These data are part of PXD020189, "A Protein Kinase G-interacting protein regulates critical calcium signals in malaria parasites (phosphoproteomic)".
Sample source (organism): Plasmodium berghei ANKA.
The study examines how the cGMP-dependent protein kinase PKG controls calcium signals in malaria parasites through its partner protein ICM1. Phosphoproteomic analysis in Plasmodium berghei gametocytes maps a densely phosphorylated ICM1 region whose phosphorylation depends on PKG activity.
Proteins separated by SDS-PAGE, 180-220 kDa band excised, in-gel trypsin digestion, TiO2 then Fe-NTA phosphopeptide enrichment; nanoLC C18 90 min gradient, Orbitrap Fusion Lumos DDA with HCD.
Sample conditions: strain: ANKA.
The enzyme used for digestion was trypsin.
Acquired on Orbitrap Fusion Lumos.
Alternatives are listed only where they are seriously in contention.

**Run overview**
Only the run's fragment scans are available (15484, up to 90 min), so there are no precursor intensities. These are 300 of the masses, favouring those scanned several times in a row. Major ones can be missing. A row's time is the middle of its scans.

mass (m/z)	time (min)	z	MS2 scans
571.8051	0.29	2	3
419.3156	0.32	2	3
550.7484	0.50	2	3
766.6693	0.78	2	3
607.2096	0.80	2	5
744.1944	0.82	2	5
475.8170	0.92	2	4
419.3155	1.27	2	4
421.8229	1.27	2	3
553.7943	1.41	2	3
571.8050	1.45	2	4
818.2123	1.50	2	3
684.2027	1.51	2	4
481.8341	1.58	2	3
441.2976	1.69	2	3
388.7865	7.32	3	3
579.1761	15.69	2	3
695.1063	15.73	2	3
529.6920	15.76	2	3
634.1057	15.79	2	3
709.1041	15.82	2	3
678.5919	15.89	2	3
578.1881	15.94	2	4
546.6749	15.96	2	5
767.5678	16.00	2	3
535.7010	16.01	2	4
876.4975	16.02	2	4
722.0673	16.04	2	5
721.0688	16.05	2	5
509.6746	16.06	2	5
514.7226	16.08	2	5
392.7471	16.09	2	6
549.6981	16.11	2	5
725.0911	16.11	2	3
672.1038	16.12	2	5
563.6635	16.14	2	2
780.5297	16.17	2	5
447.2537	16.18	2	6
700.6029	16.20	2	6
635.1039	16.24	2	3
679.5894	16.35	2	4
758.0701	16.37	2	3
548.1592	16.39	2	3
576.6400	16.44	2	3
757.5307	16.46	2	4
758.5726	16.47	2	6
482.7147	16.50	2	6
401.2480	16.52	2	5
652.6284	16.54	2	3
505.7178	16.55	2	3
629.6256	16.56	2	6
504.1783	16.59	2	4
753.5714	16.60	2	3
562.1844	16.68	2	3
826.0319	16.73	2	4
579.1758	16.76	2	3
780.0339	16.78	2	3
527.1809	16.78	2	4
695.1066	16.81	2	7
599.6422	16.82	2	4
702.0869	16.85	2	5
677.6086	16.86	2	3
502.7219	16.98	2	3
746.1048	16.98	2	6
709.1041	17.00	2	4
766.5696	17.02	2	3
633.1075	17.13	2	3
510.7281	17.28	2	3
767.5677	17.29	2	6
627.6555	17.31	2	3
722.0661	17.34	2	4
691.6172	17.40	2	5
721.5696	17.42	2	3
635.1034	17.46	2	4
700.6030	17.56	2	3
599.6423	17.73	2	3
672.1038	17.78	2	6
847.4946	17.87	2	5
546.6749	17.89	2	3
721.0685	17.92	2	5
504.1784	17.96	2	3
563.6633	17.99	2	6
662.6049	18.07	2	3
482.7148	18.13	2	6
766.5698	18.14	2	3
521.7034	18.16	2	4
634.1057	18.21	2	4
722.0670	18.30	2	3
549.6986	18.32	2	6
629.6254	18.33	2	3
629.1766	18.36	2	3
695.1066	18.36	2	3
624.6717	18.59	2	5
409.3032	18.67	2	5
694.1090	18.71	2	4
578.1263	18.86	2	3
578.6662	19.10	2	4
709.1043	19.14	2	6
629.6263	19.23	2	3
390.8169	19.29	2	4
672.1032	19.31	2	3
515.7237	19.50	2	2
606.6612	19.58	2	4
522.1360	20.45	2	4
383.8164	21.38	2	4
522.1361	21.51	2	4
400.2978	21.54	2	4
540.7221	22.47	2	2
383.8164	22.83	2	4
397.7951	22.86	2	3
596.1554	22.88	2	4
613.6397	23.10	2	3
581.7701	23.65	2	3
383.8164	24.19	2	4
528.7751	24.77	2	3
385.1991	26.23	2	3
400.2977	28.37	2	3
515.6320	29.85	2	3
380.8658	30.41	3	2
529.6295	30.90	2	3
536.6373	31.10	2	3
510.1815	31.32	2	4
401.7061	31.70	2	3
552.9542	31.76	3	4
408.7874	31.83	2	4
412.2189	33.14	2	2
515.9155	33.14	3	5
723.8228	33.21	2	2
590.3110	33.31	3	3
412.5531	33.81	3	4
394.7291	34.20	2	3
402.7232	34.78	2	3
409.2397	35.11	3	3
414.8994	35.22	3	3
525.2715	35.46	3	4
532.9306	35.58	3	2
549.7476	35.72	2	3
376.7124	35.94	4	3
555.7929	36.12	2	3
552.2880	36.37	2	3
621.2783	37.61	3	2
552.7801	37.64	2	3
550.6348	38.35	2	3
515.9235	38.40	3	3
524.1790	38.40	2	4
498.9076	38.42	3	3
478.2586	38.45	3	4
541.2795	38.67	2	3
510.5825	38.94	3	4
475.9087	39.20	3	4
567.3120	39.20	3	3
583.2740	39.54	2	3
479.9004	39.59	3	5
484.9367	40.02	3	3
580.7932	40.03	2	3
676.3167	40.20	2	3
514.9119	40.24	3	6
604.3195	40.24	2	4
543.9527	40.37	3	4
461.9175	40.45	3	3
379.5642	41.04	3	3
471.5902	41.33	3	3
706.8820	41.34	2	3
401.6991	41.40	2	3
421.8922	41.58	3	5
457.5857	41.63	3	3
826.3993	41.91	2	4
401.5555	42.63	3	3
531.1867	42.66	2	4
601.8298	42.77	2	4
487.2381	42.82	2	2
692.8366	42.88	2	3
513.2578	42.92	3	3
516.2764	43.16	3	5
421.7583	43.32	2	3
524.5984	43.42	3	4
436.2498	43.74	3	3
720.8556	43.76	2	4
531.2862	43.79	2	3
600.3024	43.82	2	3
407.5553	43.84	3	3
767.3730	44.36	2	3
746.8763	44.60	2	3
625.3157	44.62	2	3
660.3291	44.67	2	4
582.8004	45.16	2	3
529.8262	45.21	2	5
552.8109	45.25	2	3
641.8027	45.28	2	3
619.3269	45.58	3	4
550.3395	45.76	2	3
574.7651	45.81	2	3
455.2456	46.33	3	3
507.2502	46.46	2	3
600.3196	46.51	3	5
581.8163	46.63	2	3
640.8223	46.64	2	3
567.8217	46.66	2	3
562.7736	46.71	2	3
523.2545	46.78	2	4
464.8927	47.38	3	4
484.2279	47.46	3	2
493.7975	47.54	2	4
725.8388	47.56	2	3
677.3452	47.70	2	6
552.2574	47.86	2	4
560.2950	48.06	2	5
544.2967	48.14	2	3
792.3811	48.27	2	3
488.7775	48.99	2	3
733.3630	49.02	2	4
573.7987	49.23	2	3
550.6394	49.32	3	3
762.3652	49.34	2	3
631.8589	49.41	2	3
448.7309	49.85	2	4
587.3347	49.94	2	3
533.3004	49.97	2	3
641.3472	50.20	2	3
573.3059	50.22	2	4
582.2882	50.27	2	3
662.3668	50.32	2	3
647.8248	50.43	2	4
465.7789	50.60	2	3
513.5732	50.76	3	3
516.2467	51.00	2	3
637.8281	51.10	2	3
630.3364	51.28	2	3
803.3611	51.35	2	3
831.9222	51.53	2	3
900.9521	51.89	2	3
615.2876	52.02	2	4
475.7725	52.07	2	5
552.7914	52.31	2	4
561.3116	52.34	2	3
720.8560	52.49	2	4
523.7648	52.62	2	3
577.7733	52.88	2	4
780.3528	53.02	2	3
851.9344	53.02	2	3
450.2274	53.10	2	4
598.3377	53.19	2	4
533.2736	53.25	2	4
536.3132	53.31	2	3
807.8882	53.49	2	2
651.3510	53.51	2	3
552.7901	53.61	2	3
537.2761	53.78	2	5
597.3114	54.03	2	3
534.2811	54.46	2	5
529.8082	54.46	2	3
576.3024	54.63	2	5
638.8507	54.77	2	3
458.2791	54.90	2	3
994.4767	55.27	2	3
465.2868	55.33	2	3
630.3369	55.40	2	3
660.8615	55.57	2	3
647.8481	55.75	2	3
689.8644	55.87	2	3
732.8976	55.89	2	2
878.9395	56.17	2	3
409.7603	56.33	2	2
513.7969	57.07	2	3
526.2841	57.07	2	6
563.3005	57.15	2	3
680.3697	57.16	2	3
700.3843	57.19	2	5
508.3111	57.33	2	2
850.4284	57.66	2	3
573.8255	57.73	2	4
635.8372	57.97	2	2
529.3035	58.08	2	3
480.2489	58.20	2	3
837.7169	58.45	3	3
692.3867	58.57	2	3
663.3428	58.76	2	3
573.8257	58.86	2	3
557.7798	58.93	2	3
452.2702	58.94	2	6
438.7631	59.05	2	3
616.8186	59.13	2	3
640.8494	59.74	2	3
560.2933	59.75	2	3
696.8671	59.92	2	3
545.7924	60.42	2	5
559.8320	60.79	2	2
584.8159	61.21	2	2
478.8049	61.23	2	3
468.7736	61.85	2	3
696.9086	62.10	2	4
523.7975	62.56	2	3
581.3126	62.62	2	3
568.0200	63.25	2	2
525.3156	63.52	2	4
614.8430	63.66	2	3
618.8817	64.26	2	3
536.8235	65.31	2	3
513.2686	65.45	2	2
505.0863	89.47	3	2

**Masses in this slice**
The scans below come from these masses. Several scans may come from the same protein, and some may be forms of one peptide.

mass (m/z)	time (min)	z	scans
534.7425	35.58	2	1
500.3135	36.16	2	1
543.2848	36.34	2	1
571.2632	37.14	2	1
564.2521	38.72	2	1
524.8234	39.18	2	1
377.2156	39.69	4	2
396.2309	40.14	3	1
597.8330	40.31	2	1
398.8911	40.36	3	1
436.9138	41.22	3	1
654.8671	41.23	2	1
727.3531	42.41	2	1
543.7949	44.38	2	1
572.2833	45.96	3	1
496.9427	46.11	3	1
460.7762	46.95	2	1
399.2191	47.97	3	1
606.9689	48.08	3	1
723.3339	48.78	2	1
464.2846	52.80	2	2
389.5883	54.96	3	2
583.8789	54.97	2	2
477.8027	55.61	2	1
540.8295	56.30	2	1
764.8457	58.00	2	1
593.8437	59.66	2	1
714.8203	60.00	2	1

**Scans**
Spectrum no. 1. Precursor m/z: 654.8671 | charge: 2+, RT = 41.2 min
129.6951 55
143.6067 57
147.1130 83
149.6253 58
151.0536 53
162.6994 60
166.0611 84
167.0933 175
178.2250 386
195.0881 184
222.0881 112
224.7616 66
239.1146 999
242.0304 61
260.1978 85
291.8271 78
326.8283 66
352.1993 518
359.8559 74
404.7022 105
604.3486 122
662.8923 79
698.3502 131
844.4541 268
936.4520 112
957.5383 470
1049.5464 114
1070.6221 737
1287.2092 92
Best candidate: THIINDNQLIK (confident)
Source protein: DNA polymerase (PBANKA_0613200, A0A509AH41)
Interpreted peaks:
147.11,y1
260.20,y2
844.45,y7
957.54,y8
1070.62,y9
604.35,y10++
239.11,b2
352.20,b3
404.70,b7++
936.45,b8
1049.55,b9

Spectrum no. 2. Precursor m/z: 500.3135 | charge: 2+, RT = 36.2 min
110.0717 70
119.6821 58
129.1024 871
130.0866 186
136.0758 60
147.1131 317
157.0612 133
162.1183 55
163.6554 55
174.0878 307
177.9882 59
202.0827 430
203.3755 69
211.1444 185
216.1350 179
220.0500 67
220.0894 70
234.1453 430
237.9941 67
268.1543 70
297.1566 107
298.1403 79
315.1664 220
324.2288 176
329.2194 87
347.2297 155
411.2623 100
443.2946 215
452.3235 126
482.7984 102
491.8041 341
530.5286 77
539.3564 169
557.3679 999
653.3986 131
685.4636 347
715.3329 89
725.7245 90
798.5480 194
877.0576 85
Best candidate: NSLKPILSK (confident)
Source protein: DNA polymerase (PBANKA_0613200, A0A509AH41)
Interpreted peaks:
147.11,y1
234.15,y2
347.23,y3
557.37,y5
685.46,y6
798.55,y7
443.29,y8++
202.08,b2
315.17,b3
653.40,b6
129.10,y1-H2O
130.09,y1-NH3
216.14,y2-H2O
329.22,y3-H2O
539.36,y5-H2O
297.16,b3-H2O
298.14,b3-NH3
174.09,a2
491.80,parent-NH3++
211.14,internal PI
324.23,internal PIL
411.26,internal PILS
452.32,internal LKPI

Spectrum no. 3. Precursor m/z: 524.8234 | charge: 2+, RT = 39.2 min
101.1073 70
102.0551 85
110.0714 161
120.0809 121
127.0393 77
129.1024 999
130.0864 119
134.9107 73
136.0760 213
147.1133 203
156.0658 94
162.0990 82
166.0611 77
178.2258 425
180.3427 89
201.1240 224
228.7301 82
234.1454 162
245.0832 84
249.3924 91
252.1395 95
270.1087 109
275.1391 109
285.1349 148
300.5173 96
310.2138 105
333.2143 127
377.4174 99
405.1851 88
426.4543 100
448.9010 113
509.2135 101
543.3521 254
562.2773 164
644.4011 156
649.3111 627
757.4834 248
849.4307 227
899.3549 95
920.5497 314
Best candidate: KYITPLVSK (confident)
Source protein: DNA polymerase (PBANKA_0613200, A0A509AH41)
Interpreted peaks:
147.11,y1
234.15,y2
333.21,y3
543.35,y5
644.40,y6
757.48,y7
920.55,y8
129.10,y1-H2O
130.09,y1-NH3
275.14,b2-NH3
101.11,a1
310.21,internal PLV
136.08,immonium Y

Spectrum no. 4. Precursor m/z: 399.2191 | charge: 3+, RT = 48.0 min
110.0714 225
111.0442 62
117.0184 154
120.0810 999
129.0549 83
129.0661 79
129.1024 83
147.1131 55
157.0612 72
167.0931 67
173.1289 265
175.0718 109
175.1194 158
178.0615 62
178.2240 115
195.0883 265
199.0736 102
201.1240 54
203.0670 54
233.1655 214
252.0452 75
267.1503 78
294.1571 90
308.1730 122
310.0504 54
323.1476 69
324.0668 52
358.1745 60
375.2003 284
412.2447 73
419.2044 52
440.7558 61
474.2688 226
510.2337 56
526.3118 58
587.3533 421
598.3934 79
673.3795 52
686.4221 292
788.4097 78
Best candidate: N[Deamidated]SLGHVLVAER (probable)
Source protein: DNA polymerase (PBANKA_0613200, A0A509AH41)
Interpreted peaks:
175.12,y1
375.20,y3
474.27,y4
587.35,y5
686.42,y6
412.24,y7++
440.76,y8++
203.07,b2
510.23,b5
358.17,y3-NH3
175.07,a2
294.16,internal GHV
308.17,internal LGH
110.07,immonium H

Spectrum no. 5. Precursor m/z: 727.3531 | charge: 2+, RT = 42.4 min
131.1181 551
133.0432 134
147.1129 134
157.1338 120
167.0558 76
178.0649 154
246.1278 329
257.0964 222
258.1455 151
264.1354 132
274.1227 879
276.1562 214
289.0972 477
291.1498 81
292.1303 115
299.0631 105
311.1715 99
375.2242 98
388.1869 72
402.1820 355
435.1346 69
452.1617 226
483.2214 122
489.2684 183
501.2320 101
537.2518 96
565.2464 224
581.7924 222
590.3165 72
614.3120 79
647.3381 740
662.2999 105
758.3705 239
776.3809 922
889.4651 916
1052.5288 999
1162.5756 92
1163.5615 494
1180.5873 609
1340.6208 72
Best candidate: LC[Carbamidomethyl]QYIEGTNVEK (confident)
Source protein: DNA polymerase (PBANKA_0613200, A0A509AH41)
Interpreted peaks:
147.11,y1
276.16,y2
375.22,y3
489.27,y4
590.32,y5
647.34,y6
776.38,y7
889.47,y8
1052.53,y9
1180.59,y10
1340.62,y11
274.12,b2
402.18,b3
565.25,b4
258.15,y2-H2O
758.37,y7-H2O
1162.58,y10-H2O
1163.56,y10-NH3
581.79,y10-H2O++
662.30,y11-NH3++
246.13,a2
537.25,a4
264.14,internal QY-CO
289.10,internal C[Carbamidomethyl]Q
292.13,internal QY
452.16,internal C[Carbamidomethyl]QY
133.04,immonium C(cam)

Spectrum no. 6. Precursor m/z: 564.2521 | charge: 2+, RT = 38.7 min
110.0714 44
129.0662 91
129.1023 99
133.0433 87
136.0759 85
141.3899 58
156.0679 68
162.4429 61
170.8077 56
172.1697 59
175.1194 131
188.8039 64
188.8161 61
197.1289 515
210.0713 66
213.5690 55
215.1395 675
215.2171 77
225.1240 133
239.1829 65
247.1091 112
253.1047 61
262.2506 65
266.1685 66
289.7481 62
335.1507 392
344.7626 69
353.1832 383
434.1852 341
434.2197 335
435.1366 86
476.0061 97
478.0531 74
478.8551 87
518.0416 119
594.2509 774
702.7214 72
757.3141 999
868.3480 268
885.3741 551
Best candidate: EIQYC[Carbamidomethyl]VC[Carbamidomethyl]R (confident)
Source protein: DNA polymerase (PBANKA_0613200, A0A509AH41)
Interpreted peaks:
175.12,y1
335.15,y2
434.22,y3
594.25,y4
757.31,y5
885.37,y6
868.35,y6-NH3
225.12,b2-H2O
353.18,b3-H2O
215.14,a2
133.04,immonium C(cam)
136.08,immonium Y

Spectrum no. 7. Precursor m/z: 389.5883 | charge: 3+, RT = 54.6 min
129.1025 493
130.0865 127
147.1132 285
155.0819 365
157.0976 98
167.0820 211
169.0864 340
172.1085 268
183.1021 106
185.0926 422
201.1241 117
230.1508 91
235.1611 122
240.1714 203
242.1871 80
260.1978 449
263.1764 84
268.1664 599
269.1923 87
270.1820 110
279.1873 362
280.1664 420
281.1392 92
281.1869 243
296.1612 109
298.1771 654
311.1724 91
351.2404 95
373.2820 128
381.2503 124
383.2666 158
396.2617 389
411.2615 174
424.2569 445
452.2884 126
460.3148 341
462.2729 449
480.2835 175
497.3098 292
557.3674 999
Best candidate: TKPGILPSILK (confident)
Source protein: DNA polymerase (PBANKA_0613200, A0A509AH41)
Interpreted peaks:
147.11,y1
260.20,y2
373.28,y3
460.31,y4
557.37,y5
279.19,y5++
230.15,b2
497.31,b5
129.10,y1-H2O
130.09,y1-NH3
242.19,y2-H2O
270.18,y5-H2O++
383.27,y7-H2O++
480.28,b5-NH3
268.17,internal PGI
280.17,internal LPS-H2O
298.18,internal LPS
381.25,internal PGIL
396.26,internal KPGI
411.26,internal ILPS

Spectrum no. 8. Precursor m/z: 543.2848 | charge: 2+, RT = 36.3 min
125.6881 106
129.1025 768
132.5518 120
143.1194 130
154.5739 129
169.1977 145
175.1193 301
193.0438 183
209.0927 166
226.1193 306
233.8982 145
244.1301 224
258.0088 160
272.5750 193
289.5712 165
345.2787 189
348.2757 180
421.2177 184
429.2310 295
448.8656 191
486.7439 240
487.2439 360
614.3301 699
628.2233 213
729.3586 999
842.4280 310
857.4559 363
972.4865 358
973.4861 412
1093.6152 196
Best candidate: IDKDYYIR (probable)
Source protein: DNA polymerase (PBANKA_0613200, A0A509AH41)
Interpreted peaks:
175.12,y1
614.33,y4
729.36,y5
857.46,y6
429.23,y6++
972.49,y7
486.74,y7++
973.49,y7 isotope

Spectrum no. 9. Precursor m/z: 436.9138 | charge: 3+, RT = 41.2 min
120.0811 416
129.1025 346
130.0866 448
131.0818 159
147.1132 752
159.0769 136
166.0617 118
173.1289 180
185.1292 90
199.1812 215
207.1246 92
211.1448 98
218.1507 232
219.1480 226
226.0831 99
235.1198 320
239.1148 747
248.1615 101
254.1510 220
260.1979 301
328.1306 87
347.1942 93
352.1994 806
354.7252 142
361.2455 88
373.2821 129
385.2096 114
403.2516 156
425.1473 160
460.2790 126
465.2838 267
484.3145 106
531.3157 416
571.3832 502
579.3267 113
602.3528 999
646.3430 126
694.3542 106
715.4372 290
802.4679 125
Same neutral mass as scan 1, at another charge and at about the same time. The peaks in common include scan 1's b2, b3, y1 and y2.
Best candidate: THIINDNQLIK (confident)
Source protein: DNA polymerase (PBANKA_0613200, A0A509AH41)
Interpreted peaks:
147.11,y1
260.20,y2
373.28,y3
239.11,b2
352.20,b3
465.28,b4
579.33,b5
694.35,b6
129.10,y1-H2O
130.09,y1-NH3
484.31,y4-NH3

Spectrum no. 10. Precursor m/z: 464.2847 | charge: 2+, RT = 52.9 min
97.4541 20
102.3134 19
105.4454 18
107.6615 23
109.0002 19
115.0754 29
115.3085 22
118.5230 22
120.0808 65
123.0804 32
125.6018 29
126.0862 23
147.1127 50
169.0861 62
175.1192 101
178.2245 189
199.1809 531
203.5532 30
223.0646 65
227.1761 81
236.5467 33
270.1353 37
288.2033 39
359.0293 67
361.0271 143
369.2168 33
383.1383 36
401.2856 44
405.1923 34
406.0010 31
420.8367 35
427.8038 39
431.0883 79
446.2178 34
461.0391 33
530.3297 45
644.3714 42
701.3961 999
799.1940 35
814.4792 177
Best candidate: LIGNELLR (confident)
Source protein: DNA polymerase (PBANKA_0613200, A0A509AH41)
Interpreted peaks:
175.12,y1
288.20,y2
401.29,y3
530.33,y4
644.37,y5
701.40,y6
814.48,y7
227.18,b2
199.18,a2

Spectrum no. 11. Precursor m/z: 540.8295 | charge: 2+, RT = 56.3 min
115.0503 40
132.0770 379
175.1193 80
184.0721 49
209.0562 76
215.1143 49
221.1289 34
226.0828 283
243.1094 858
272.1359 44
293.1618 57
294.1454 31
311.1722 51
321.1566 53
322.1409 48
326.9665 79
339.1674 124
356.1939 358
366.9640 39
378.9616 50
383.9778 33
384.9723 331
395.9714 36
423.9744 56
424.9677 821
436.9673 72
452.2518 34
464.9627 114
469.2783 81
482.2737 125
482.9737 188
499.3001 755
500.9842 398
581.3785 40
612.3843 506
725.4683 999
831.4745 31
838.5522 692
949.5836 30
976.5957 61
Best candidate: NQILLPINR (confident)
Source protein: DNA polymerase (PBANKA_0613200, A0A509AH41)
Interpreted peaks:
175.12,y1
499.30,y4
612.38,y5
725.47,y6
838.55,y7
243.11,b2
356.19,b3
469.28,b4
272.14,y2-NH3
482.27,y4-NH3
949.58,y8-NH3
226.08,b2-NH3
339.17,b3-NH3
452.25,b4-NH3
215.11,a2

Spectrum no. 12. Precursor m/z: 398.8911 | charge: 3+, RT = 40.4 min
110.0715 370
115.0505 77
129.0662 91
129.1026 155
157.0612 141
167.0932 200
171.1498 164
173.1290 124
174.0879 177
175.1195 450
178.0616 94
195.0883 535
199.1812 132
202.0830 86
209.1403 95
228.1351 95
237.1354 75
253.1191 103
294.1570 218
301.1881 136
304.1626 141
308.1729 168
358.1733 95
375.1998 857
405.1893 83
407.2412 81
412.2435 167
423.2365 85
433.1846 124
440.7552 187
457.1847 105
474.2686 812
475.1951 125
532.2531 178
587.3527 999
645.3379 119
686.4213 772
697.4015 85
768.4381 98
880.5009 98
Relative to scan 4, the neutral mass is about 0.98 Da lighter. Recurring here: that scan's y1, y3, y4, y5, y6, y7++ and y8++. Shifted by that mass: scan 4's b2 to 202.08.
Best candidate: NSLGHVLVAER (confident)
Source protein: DNA polymerase (PBANKA_0613200, A0A509AH41)
Interpreted peaks:
175.12,y1
304.16,y2
375.20,y3
474.27,y4
587.35,y5
686.42,y6
412.24,y7++
880.50,y8
440.76,y8++
202.08,b2
358.17,y3-NH3
174.09,a2
167.09,internal GH-CO
195.09,internal GH
209.14,internal HV-CO
237.14,internal HV
294.16,internal GHV
308.17,internal LGH
407.24,internal LGHV
110.07,immonium H

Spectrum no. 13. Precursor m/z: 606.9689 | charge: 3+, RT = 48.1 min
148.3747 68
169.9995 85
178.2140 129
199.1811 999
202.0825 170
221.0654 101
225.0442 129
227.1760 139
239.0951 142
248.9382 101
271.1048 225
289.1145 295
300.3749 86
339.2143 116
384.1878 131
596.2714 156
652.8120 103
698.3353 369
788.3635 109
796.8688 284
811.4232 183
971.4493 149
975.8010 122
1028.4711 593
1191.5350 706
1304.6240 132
Best candidate: LISNSIYGC[Carbamidomethyl]LGNTHNR (probable)
Source protein: DNA polymerase (PBANKA_0613200, A0A509AH41)
Interpreted peaks:
698.34,y6
811.42,y7
971.45,y8
1028.47,y9
1191.54,y10
596.27,y10++
1304.62,y11
652.81,y11++
796.87,y14++
227.18,b2
199.18,a2
202.08,internal SN
271.10,internal SNS-H2O
289.11,internal SNS

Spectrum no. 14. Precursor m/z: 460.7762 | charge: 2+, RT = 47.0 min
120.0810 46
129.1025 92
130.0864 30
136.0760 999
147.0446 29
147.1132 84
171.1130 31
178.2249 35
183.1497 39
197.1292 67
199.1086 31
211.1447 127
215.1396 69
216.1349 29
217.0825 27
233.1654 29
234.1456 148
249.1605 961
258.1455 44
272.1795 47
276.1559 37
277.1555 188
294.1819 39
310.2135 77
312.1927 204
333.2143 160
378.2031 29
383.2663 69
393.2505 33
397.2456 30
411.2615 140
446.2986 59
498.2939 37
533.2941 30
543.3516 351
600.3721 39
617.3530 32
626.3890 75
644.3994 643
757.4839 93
Relative to scan 3, the neutral mass is about 128.09 Da lighter. Recurring here: scan 3's y1, y2, y3, y5, y6 and y7.
Best candidate: YITPLVSK (confident)
Source protein: DNA polymerase (PBANKA_0613200, A0A509AH41)
Interpreted peaks:
147.11,y1
234.15,y2
333.21,y3
446.30,y4
543.35,y5
272.18,y5++
644.40,y6
757.48,y7
277.16,b2
378.20,b3
129.10,y1-H2O
130.09,y1-NH3
216.13,y2-H2O
215.14,y4-NH3++
626.39,y6-H2O
249.16,a2
171.11,internal TP-CO
183.15,internal PL-CO
199.11,internal TP
211.14,internal PL
294.18,internal ITP-H2O
310.21,internal PLV
312.19,internal ITP
397.25,internal PLVS
411.26,internal TPLV
136.08,immonium Y

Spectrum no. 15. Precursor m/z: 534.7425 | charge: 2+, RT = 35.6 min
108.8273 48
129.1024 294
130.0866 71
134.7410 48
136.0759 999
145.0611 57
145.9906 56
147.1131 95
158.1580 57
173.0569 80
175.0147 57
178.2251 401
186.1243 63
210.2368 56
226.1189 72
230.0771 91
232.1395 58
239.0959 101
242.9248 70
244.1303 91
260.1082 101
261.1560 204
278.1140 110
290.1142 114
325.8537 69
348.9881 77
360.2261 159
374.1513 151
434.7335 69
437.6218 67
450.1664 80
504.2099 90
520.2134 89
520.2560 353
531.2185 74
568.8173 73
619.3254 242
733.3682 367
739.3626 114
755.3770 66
Best candidate: DGYNVC[Carbamidomethyl]VNK (confident)
Source protein: DNA polymerase (PBANKA_0613200, A0A509AH41)
Interpreted peaks:
147.11,y1
261.16,y2
360.23,y3
520.26,y4
619.33,y5
733.37,y6
173.06,b2
450.17,b4
129.10,y1-H2O
130.09,y1-NH3
244.13,y2-NH3
531.22,b5-H2O
145.06,a2
260.11,internal VC[Carbamidomethyl]
278.11,internal YN
374.15,internal NVC[Carbamidomethyl]
136.08,immonium Y

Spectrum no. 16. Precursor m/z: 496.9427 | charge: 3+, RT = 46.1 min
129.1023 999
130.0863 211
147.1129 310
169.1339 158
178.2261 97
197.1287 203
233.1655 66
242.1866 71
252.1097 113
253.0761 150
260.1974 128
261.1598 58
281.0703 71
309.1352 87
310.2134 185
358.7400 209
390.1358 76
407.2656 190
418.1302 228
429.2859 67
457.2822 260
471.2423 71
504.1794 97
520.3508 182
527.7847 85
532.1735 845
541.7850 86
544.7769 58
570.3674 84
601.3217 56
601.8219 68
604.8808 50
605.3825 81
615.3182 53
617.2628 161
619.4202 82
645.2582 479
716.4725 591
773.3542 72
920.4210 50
Best candidate: C[Pyro-carbamidomethyl]HHNIKPVIFIK (likely)
Source protein: DNA polymerase (PBANKA_0613200, A0A509AH41), if the peptide is right
Interpreted peaks:
147.11,y1
260.20,y2
407.27,y3
520.35,y4
619.42,y5
310.21,y5++
716.47,y6
358.74,y6++
604.88,y10++
281.07,b2
418.13,b3
532.17,b4
645.26,b5
773.35,b6
541.79,b9++
615.32,b10++
129.10,y1-H2O
130.09,y1-NH3
242.19,y2-H2O
253.08,a2
390.14,a3
504.18,a4
617.26,a5
169.13,internal PV-CO
197.13,internal PV
233.17,internal IF-CO
252.11,internal HN
261.16,internal IF
457.28,internal PVIF
570.37,internal PVIFI

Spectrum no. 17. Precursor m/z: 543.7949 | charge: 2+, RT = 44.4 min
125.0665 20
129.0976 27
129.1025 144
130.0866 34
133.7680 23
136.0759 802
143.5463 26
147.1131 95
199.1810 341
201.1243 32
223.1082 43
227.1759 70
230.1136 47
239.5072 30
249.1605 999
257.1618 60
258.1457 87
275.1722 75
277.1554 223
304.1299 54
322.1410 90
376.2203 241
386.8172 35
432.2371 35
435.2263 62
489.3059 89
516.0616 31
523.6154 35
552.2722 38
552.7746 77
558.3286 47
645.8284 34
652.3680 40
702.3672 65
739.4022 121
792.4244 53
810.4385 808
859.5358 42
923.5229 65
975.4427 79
Best candidate: YIASYITQK (confident)
Source protein: DNA polymerase (PBANKA_0613200, A0A509AH41)
Interpreted peaks:
147.11,y1
275.17,y2
376.22,y3
489.31,y4
652.37,y5
739.40,y6
810.44,y7
923.52,y8
277.16,b2
435.23,b4
129.10,y1-H2O
130.09,y1-NH3
257.16,y2-H2O
258.15,y2-NH3
792.42,y7-H2O
249.16,a2
230.11,internal TQ
304.13,internal ASY-H2O
322.14,internal ASY
136.08,immonium Y

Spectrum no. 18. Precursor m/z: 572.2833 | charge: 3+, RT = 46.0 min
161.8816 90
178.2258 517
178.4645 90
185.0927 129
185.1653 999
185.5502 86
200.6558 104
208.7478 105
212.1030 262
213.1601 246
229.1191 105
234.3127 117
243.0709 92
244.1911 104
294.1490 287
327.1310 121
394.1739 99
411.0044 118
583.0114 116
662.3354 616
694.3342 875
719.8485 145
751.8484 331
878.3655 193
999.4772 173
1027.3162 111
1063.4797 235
Best candidate: VIDPNLGKYEYEM[Oxidation]K (probable)
Source protein: DNA polymerase (PBANKA_0613200, A0A509AH41)
Interpreted peaks:
294.15,y2
878.37,y6
1063.48,y8
694.33,y11++
751.85,y12++
213.16,b2
999.48,y8-CH4SO
662.34,y11-CH4SO++
719.85,y12-CH4SO++
185.17,a2
212.10,internal PN
229.12,internal ID
327.13,internal DPN

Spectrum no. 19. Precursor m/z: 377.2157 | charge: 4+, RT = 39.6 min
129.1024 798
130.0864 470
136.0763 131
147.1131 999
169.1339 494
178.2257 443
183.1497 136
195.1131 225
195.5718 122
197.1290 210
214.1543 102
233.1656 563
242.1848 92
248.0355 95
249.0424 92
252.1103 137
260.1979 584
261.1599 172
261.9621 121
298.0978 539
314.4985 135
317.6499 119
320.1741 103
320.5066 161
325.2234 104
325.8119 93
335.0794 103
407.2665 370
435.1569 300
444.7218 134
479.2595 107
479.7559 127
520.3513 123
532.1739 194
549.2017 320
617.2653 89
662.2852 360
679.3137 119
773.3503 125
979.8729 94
Best candidate: C[Carbamidomethyl]HHNIKPVIFIK (confident)
Source protein: DNA polymerase (PBANKA_0613200, A0A509AH41)
Interpreted peaks:
147.11,y1
260.20,y2
407.27,y3
520.35,y4
298.10,b2
435.16,b3
549.20,b4
662.29,b5
129.10,y1-H2O
130.09,y1-NH3
242.18,y2-H2O
532.17,b4-NH3
773.35,b6-NH3
169.13,internal PV-CO
197.13,internal PV
233.17,internal IF-CO
252.11,internal HN
261.16,internal IF
325.22,internal KPV

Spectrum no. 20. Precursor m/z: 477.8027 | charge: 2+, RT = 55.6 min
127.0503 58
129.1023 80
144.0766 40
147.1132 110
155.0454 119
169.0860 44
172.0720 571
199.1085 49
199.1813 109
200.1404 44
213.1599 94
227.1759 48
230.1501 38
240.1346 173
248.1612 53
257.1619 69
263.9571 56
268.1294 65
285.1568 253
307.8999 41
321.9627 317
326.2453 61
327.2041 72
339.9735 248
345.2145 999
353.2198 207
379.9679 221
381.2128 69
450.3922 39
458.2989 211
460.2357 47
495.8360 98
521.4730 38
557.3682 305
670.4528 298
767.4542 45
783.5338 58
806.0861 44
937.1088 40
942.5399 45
Best candidate: GNLLVIPTK (confident)
Source protein: DNA polymerase (PBANKA_0613200, A0A509AH41)
Interpreted peaks:
147.11,y1
248.16,y2
345.21,y3
458.30,y4
557.37,y5
670.45,y6
783.53,y7
172.07,b2
285.16,b3
129.10,y1-H2O
230.15,y2-H2O
327.20,y3-H2O
155.05,b2-NH3
268.13,b3-NH3
381.21,b4-NH3
144.08,a2
257.16,a3
199.11,internal PT
199.18,internal LL-CO
213.16,internal LV
227.18,internal LL
326.25,internal LLV

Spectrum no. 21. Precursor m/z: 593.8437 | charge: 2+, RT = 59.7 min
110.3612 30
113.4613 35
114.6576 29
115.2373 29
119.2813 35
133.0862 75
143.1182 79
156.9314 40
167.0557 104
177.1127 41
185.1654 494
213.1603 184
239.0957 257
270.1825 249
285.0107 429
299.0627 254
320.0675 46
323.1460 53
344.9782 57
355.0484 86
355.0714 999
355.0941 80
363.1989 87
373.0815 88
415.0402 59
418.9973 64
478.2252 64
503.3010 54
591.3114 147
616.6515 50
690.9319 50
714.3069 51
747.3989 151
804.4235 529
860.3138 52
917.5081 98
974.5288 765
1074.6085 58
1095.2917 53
Best candidate: IVGLGGVLDTSR (confident)
Source protein: L-lactate dehydrogenase (LDH, Q7SI97)
Interpreted peaks:
363.20,y3
478.23,y4
591.31,y5
747.40,y7
804.42,y8
917.51,y9
974.53,y10
213.16,b2
270.18,b3
185.17,a2

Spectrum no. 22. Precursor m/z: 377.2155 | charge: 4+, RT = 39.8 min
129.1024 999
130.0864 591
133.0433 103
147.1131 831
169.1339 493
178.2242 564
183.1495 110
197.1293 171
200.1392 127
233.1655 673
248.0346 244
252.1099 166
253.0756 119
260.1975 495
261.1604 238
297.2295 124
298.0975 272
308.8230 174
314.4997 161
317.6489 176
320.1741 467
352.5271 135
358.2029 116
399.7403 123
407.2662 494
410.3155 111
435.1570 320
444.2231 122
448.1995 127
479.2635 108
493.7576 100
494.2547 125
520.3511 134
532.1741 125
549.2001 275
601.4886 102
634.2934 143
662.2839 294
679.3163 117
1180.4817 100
Same precursor as scan 19 and at about the same time. Shared peaks include scan 19's b2, b3, b4, b5, y1, y2, y3 and y4.
Best candidate: C[Carbamidomethyl]HHNIKPVIFIK (confident)
Source protein: DNA polymerase (PBANKA_0613200, A0A509AH41)
Interpreted peaks:
147.11,y1
260.20,y2
407.27,y3
520.35,y4
298.10,b2
435.16,b3
549.20,b4
662.28,b5
444.22,b7++
493.76,b8++
129.10,y1-H2O
130.09,y1-NH3
532.17,b4-NH3
133.04,a1
634.29,a5

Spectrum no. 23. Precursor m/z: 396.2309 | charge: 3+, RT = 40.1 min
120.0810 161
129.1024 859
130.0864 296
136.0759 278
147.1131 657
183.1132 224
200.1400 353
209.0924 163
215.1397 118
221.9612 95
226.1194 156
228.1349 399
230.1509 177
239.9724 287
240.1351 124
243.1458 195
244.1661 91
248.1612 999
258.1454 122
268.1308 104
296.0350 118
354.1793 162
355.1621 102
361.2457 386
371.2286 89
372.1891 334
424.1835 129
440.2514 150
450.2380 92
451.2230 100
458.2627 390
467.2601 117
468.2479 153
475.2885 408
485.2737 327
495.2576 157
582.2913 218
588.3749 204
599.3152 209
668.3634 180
Best candidate: NKELNLNITK (probable)
Source protein: DNA polymerase (PBANKA_0613200, A0A509AH41)
Interpreted peaks:
147.11,y1
248.16,y2
361.25,y3
475.29,y4
588.37,y5
243.15,b2
372.19,b3
485.27,b4
599.32,b5
129.10,y1-H2O
130.09,y1-NH3
230.15,y2-H2O
458.26,y4-NH3
226.12,b2-NH3
354.18,b3-H2O
355.16,b3-NH3
467.26,b4-H2O
468.25,b4-NH3
582.29,b5-NH3
200.14,internal LN-CO
215.14,internal IT
228.13,internal LN
240.14,internal KE-H2O
258.15,internal KE
371.23,internal KEL

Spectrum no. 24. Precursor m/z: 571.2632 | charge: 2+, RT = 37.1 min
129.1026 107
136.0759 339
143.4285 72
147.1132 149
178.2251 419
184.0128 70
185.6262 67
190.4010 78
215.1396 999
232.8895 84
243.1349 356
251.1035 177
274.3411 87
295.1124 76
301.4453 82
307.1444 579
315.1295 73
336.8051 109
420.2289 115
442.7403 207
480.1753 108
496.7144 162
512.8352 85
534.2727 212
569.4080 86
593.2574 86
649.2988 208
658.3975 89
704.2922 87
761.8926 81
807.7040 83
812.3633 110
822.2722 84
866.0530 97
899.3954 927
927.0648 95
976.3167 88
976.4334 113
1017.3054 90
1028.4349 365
Best candidate: IESYDNIC[Carbamidomethyl]K (confident)
Source protein: DNA polymerase (PBANKA_0613200, A0A509AH41)
Interpreted peaks:
147.11,y1
307.14,y2
420.23,y3
534.27,y4
649.30,y5
812.36,y6
899.40,y7
1028.43,y8
243.13,b2
129.10,y1-H2O
704.29,b6-H2O
215.14,a2
251.10,internal SY
480.18,internal SYDN
136.08,immonium Y

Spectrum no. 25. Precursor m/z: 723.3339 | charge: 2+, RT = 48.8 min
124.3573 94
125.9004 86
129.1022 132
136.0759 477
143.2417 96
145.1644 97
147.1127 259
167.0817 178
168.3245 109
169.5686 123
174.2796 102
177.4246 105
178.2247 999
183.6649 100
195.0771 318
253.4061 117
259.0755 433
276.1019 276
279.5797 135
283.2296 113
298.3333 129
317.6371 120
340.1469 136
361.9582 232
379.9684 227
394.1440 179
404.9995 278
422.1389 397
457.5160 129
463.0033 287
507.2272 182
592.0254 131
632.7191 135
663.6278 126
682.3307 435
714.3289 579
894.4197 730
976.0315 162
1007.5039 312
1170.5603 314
Best candidate: QM[Oxidation]YIC[Carbamidomethyl]NSC[Carbamidomethyl]LLK (probable)
Source protein: DNA polymerase (PBANKA_0613200, A0A509AH41)
Interpreted peaks:
147.11,y1
894.42,y7
1007.50,y8
1170.56,y9
276.10,b2
129.10,y1-H2O
259.08,b2-NH3
422.14,b3-NH3
714.33,parent-H2O++
136.08,immonium Y

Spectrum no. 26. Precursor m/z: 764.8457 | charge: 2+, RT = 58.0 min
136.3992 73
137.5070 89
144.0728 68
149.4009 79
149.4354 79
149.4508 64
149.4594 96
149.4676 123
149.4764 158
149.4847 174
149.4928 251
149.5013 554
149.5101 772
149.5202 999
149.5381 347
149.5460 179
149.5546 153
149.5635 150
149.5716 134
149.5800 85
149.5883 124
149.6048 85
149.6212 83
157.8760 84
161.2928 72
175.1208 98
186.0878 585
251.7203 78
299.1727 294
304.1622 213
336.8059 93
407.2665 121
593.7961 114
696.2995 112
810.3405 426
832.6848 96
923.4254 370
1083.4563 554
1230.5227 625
Best candidate: ANIFC[Carbamidomethyl]INYNDER (confident)
Source protein: DNA polymerase (PBANKA_0613200, A0A509AH41)
Interpreted peaks:
175.12,y1
304.16,y2
696.30,y5
810.34,y6
923.43,y7
1083.46,y8
1230.52,y9
186.09,b2
299.17,b3

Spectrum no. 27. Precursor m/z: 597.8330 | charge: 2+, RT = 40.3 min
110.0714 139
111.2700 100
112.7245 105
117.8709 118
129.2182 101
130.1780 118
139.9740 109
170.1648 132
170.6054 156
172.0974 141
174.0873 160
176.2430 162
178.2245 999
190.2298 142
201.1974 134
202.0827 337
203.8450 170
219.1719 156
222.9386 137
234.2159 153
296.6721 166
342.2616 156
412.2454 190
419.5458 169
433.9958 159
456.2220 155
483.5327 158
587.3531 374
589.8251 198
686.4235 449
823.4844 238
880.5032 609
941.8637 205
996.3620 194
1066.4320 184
The same neutral mass as scan 12, at another charge and at about the same time. The peaks in common include scan 12's b2, y5, y6, y7++ and y8.
Best candidate: NSLGHVLVAER (confident)
Source protein: DNA polymerase (PBANKA_0613200, A0A509AH41)
Interpreted peaks:
587.35,y5
686.42,y6
823.48,y7
412.25,y7++
880.50,y8
202.08,b2
174.09,a2
110.07,immonium H

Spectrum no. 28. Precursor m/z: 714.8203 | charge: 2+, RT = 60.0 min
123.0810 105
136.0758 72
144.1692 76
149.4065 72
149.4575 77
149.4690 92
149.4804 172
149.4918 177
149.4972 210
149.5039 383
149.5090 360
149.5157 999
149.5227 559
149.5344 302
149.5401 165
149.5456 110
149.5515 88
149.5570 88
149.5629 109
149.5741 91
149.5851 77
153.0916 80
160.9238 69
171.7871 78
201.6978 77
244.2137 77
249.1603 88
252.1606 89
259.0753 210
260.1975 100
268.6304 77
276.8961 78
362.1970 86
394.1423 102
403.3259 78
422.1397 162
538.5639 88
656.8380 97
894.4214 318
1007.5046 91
Compared with scan 25, the neutral mass is about 17.03 Da lighter. The peaks in common include that scan's y7 and y8. Moved by the same mass: that scan's b2 to 259.08.
Best candidate: [Gln->pyro-Glu]-QM[Oxidation]YIC[Carbamidomethyl]NSC[Carbamidomethyl]LLK (probable)
Source protein: DNA polymerase (PBANKA_0613200, A0A509AH41)
Interpreted peaks:
260.20,y2
894.42,y7
1007.50,y8
259.08,b2
422.14,b3
394.14,a3
136.08,immonium Y

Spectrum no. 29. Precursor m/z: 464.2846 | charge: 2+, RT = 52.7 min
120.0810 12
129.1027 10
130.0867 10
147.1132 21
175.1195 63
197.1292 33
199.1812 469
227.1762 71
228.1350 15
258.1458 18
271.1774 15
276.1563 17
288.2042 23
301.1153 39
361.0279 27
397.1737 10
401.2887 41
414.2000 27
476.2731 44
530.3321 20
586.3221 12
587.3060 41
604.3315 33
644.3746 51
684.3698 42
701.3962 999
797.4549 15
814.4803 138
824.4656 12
Same precursor as scan 10 and at about the same time. Shared peaks include that scan's b2, y1, y2, y3, y4, y5, y6 and y7.
Best candidate: LIGNELLR (confident)
Source protein: DNA polymerase (PBANKA_0613200, A0A509AH41)
Interpreted peaks:
175.12,y1
288.20,y2
401.29,y3
530.33,y4
644.37,y5
701.40,y6
814.48,y7
227.18,b2
271.18,y2-NH3
684.37,y6-NH3
797.45,y7-NH3
199.18,a2
301.12,internal GNE
414.20,internal IGNE

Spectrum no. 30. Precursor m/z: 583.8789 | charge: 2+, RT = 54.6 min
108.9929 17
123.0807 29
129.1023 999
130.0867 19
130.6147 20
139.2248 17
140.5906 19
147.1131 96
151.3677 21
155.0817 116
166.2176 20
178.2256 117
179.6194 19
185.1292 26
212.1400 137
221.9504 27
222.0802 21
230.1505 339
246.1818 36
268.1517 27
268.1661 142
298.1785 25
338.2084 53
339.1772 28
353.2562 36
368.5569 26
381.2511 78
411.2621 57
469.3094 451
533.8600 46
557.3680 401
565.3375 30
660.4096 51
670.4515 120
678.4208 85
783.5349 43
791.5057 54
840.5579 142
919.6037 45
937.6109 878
Same neutral mass as scan 7, in a different charge state and at about the same time. The peaks in common include that scan's b2, y1 and y5.
Best candidate: TKPGILPSILK (confident)
Source protein: DNA polymerase (PBANKA_0613200, A0A509AH41)
Interpreted peaks:
147.11,y1
557.37,y5
670.45,y6
783.53,y7
840.56,y8
937.61,y9
469.31,y9++
230.15,b2
129.10,y1-H2O
130.09,y1-NH3
919.60,y9-H2O
212.14,b2-H2O
155.08,internal PG
268.17,internal PGI
298.18,internal LPS
381.25,internal PGIL
411.26,internal ILPS
565.34,internal PGILPS

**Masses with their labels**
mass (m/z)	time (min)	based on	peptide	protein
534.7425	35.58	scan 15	DGYNVC[Carbamidomethyl]VNK	DNA polymerase (A0A509AH41)
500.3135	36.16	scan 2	NSLKPILSK	DNA polymerase (A0A509AH41)
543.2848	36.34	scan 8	IDKDYYIR	DNA polymerase (A0A509AH41)
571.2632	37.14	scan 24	IESYDNIC[Carbamidomethyl]K	DNA polymerase (A0A509AH41)
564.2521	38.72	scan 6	EIQYC[Carbamidomethyl]VC[Carbamidomethyl]R	DNA polymerase (A0A509AH41)
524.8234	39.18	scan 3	KYITPLVSK	DNA polymerase (A0A509AH41)
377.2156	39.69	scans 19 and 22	C[Carbamidomethyl]HHNIKPVIFIK	DNA polymerase (A0A509AH41)
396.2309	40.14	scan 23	NKELNLNITK	DNA polymerase (A0A509AH41)
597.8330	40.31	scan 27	NSLGHVLVAER	DNA polymerase (A0A509AH41)
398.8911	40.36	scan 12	NSLGHVLVAER	DNA polymerase (A0A509AH41)
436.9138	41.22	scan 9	THIINDNQLIK	DNA polymerase (A0A509AH41)
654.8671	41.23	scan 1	THIINDNQLIK	DNA polymerase (A0A509AH41)
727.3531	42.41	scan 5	LC[Carbamidomethyl]QYIEGTNVEK	DNA polymerase (A0A509AH41)
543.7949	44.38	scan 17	YIASYITQK	DNA polymerase (A0A509AH41)
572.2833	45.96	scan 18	VIDPNLGKYEYEM[Oxidation]K	DNA polymerase (A0A509AH41)
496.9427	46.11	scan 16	C[Pyro-carbamidomethyl]HHNIKPVIFIK (uncertain)	DNA polymerase (A0A509AH41), if the peptide is right
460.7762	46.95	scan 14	YITPLVSK	DNA polymerase (A0A509AH41)
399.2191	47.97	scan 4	N[Deamidated]SLGHVLVAER	DNA polymerase (A0A509AH41)
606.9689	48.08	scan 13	LISNSIYGC[Carbamidomethyl]LGNTHNR	DNA polymerase (A0A509AH41)
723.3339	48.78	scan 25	QM[Oxidation]YIC[Carbamidomethyl]NSC[Carbamidomethyl]LLK	DNA polymerase (A0A509AH41)
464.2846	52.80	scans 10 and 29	LIGNELLR	DNA polymerase (A0A509AH41)
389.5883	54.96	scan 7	TKPGILPSILK	DNA polymerase (A0A509AH41)
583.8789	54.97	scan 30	TKPGILPSILK	DNA polymerase (A0A509AH41)
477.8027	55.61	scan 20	GNLLVIPTK	DNA polymerase (A0A509AH41)
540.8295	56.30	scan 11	NQILLPINR	DNA polymerase (A0A509AH41)
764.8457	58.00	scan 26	ANIFC[Carbamidomethyl]INYNDER	DNA polymerase (A0A509AH41)
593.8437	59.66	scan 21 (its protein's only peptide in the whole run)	IVGLGGVLDTSR	LDH (rests on one peptide)
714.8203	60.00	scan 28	[Gln->pyro-Glu]-QM[Oxidation]YIC[Carbamidomethyl]NSC[Carbamidomethyl]LLK	DNA polymerase (A0A509AH41)

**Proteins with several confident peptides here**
- Scans 1, 2, 3, 4, 5, 6, 7, 8, 9, 10, 11, 12, 13, 14, 15, 17, 18, 19, 20, 22, 23, 24, 25, 26, 27, 28, 29 and 30: 21 peptides of DNA polymerase (PBANKA_0613200, A0A509AH41). These scans cover residues 900-908, 1021-1031, 1065-1080, 1085-1093, 1180-1193, 1208-1215, 1289-1299, 1303-1319, 1353-1381, 1434-1445, 1479-1489, 1511-1519, 1535-1543, 1602-1612, 1621-1639 and 1659-1670 of its 1709 residues. Scan 16 may belong here too.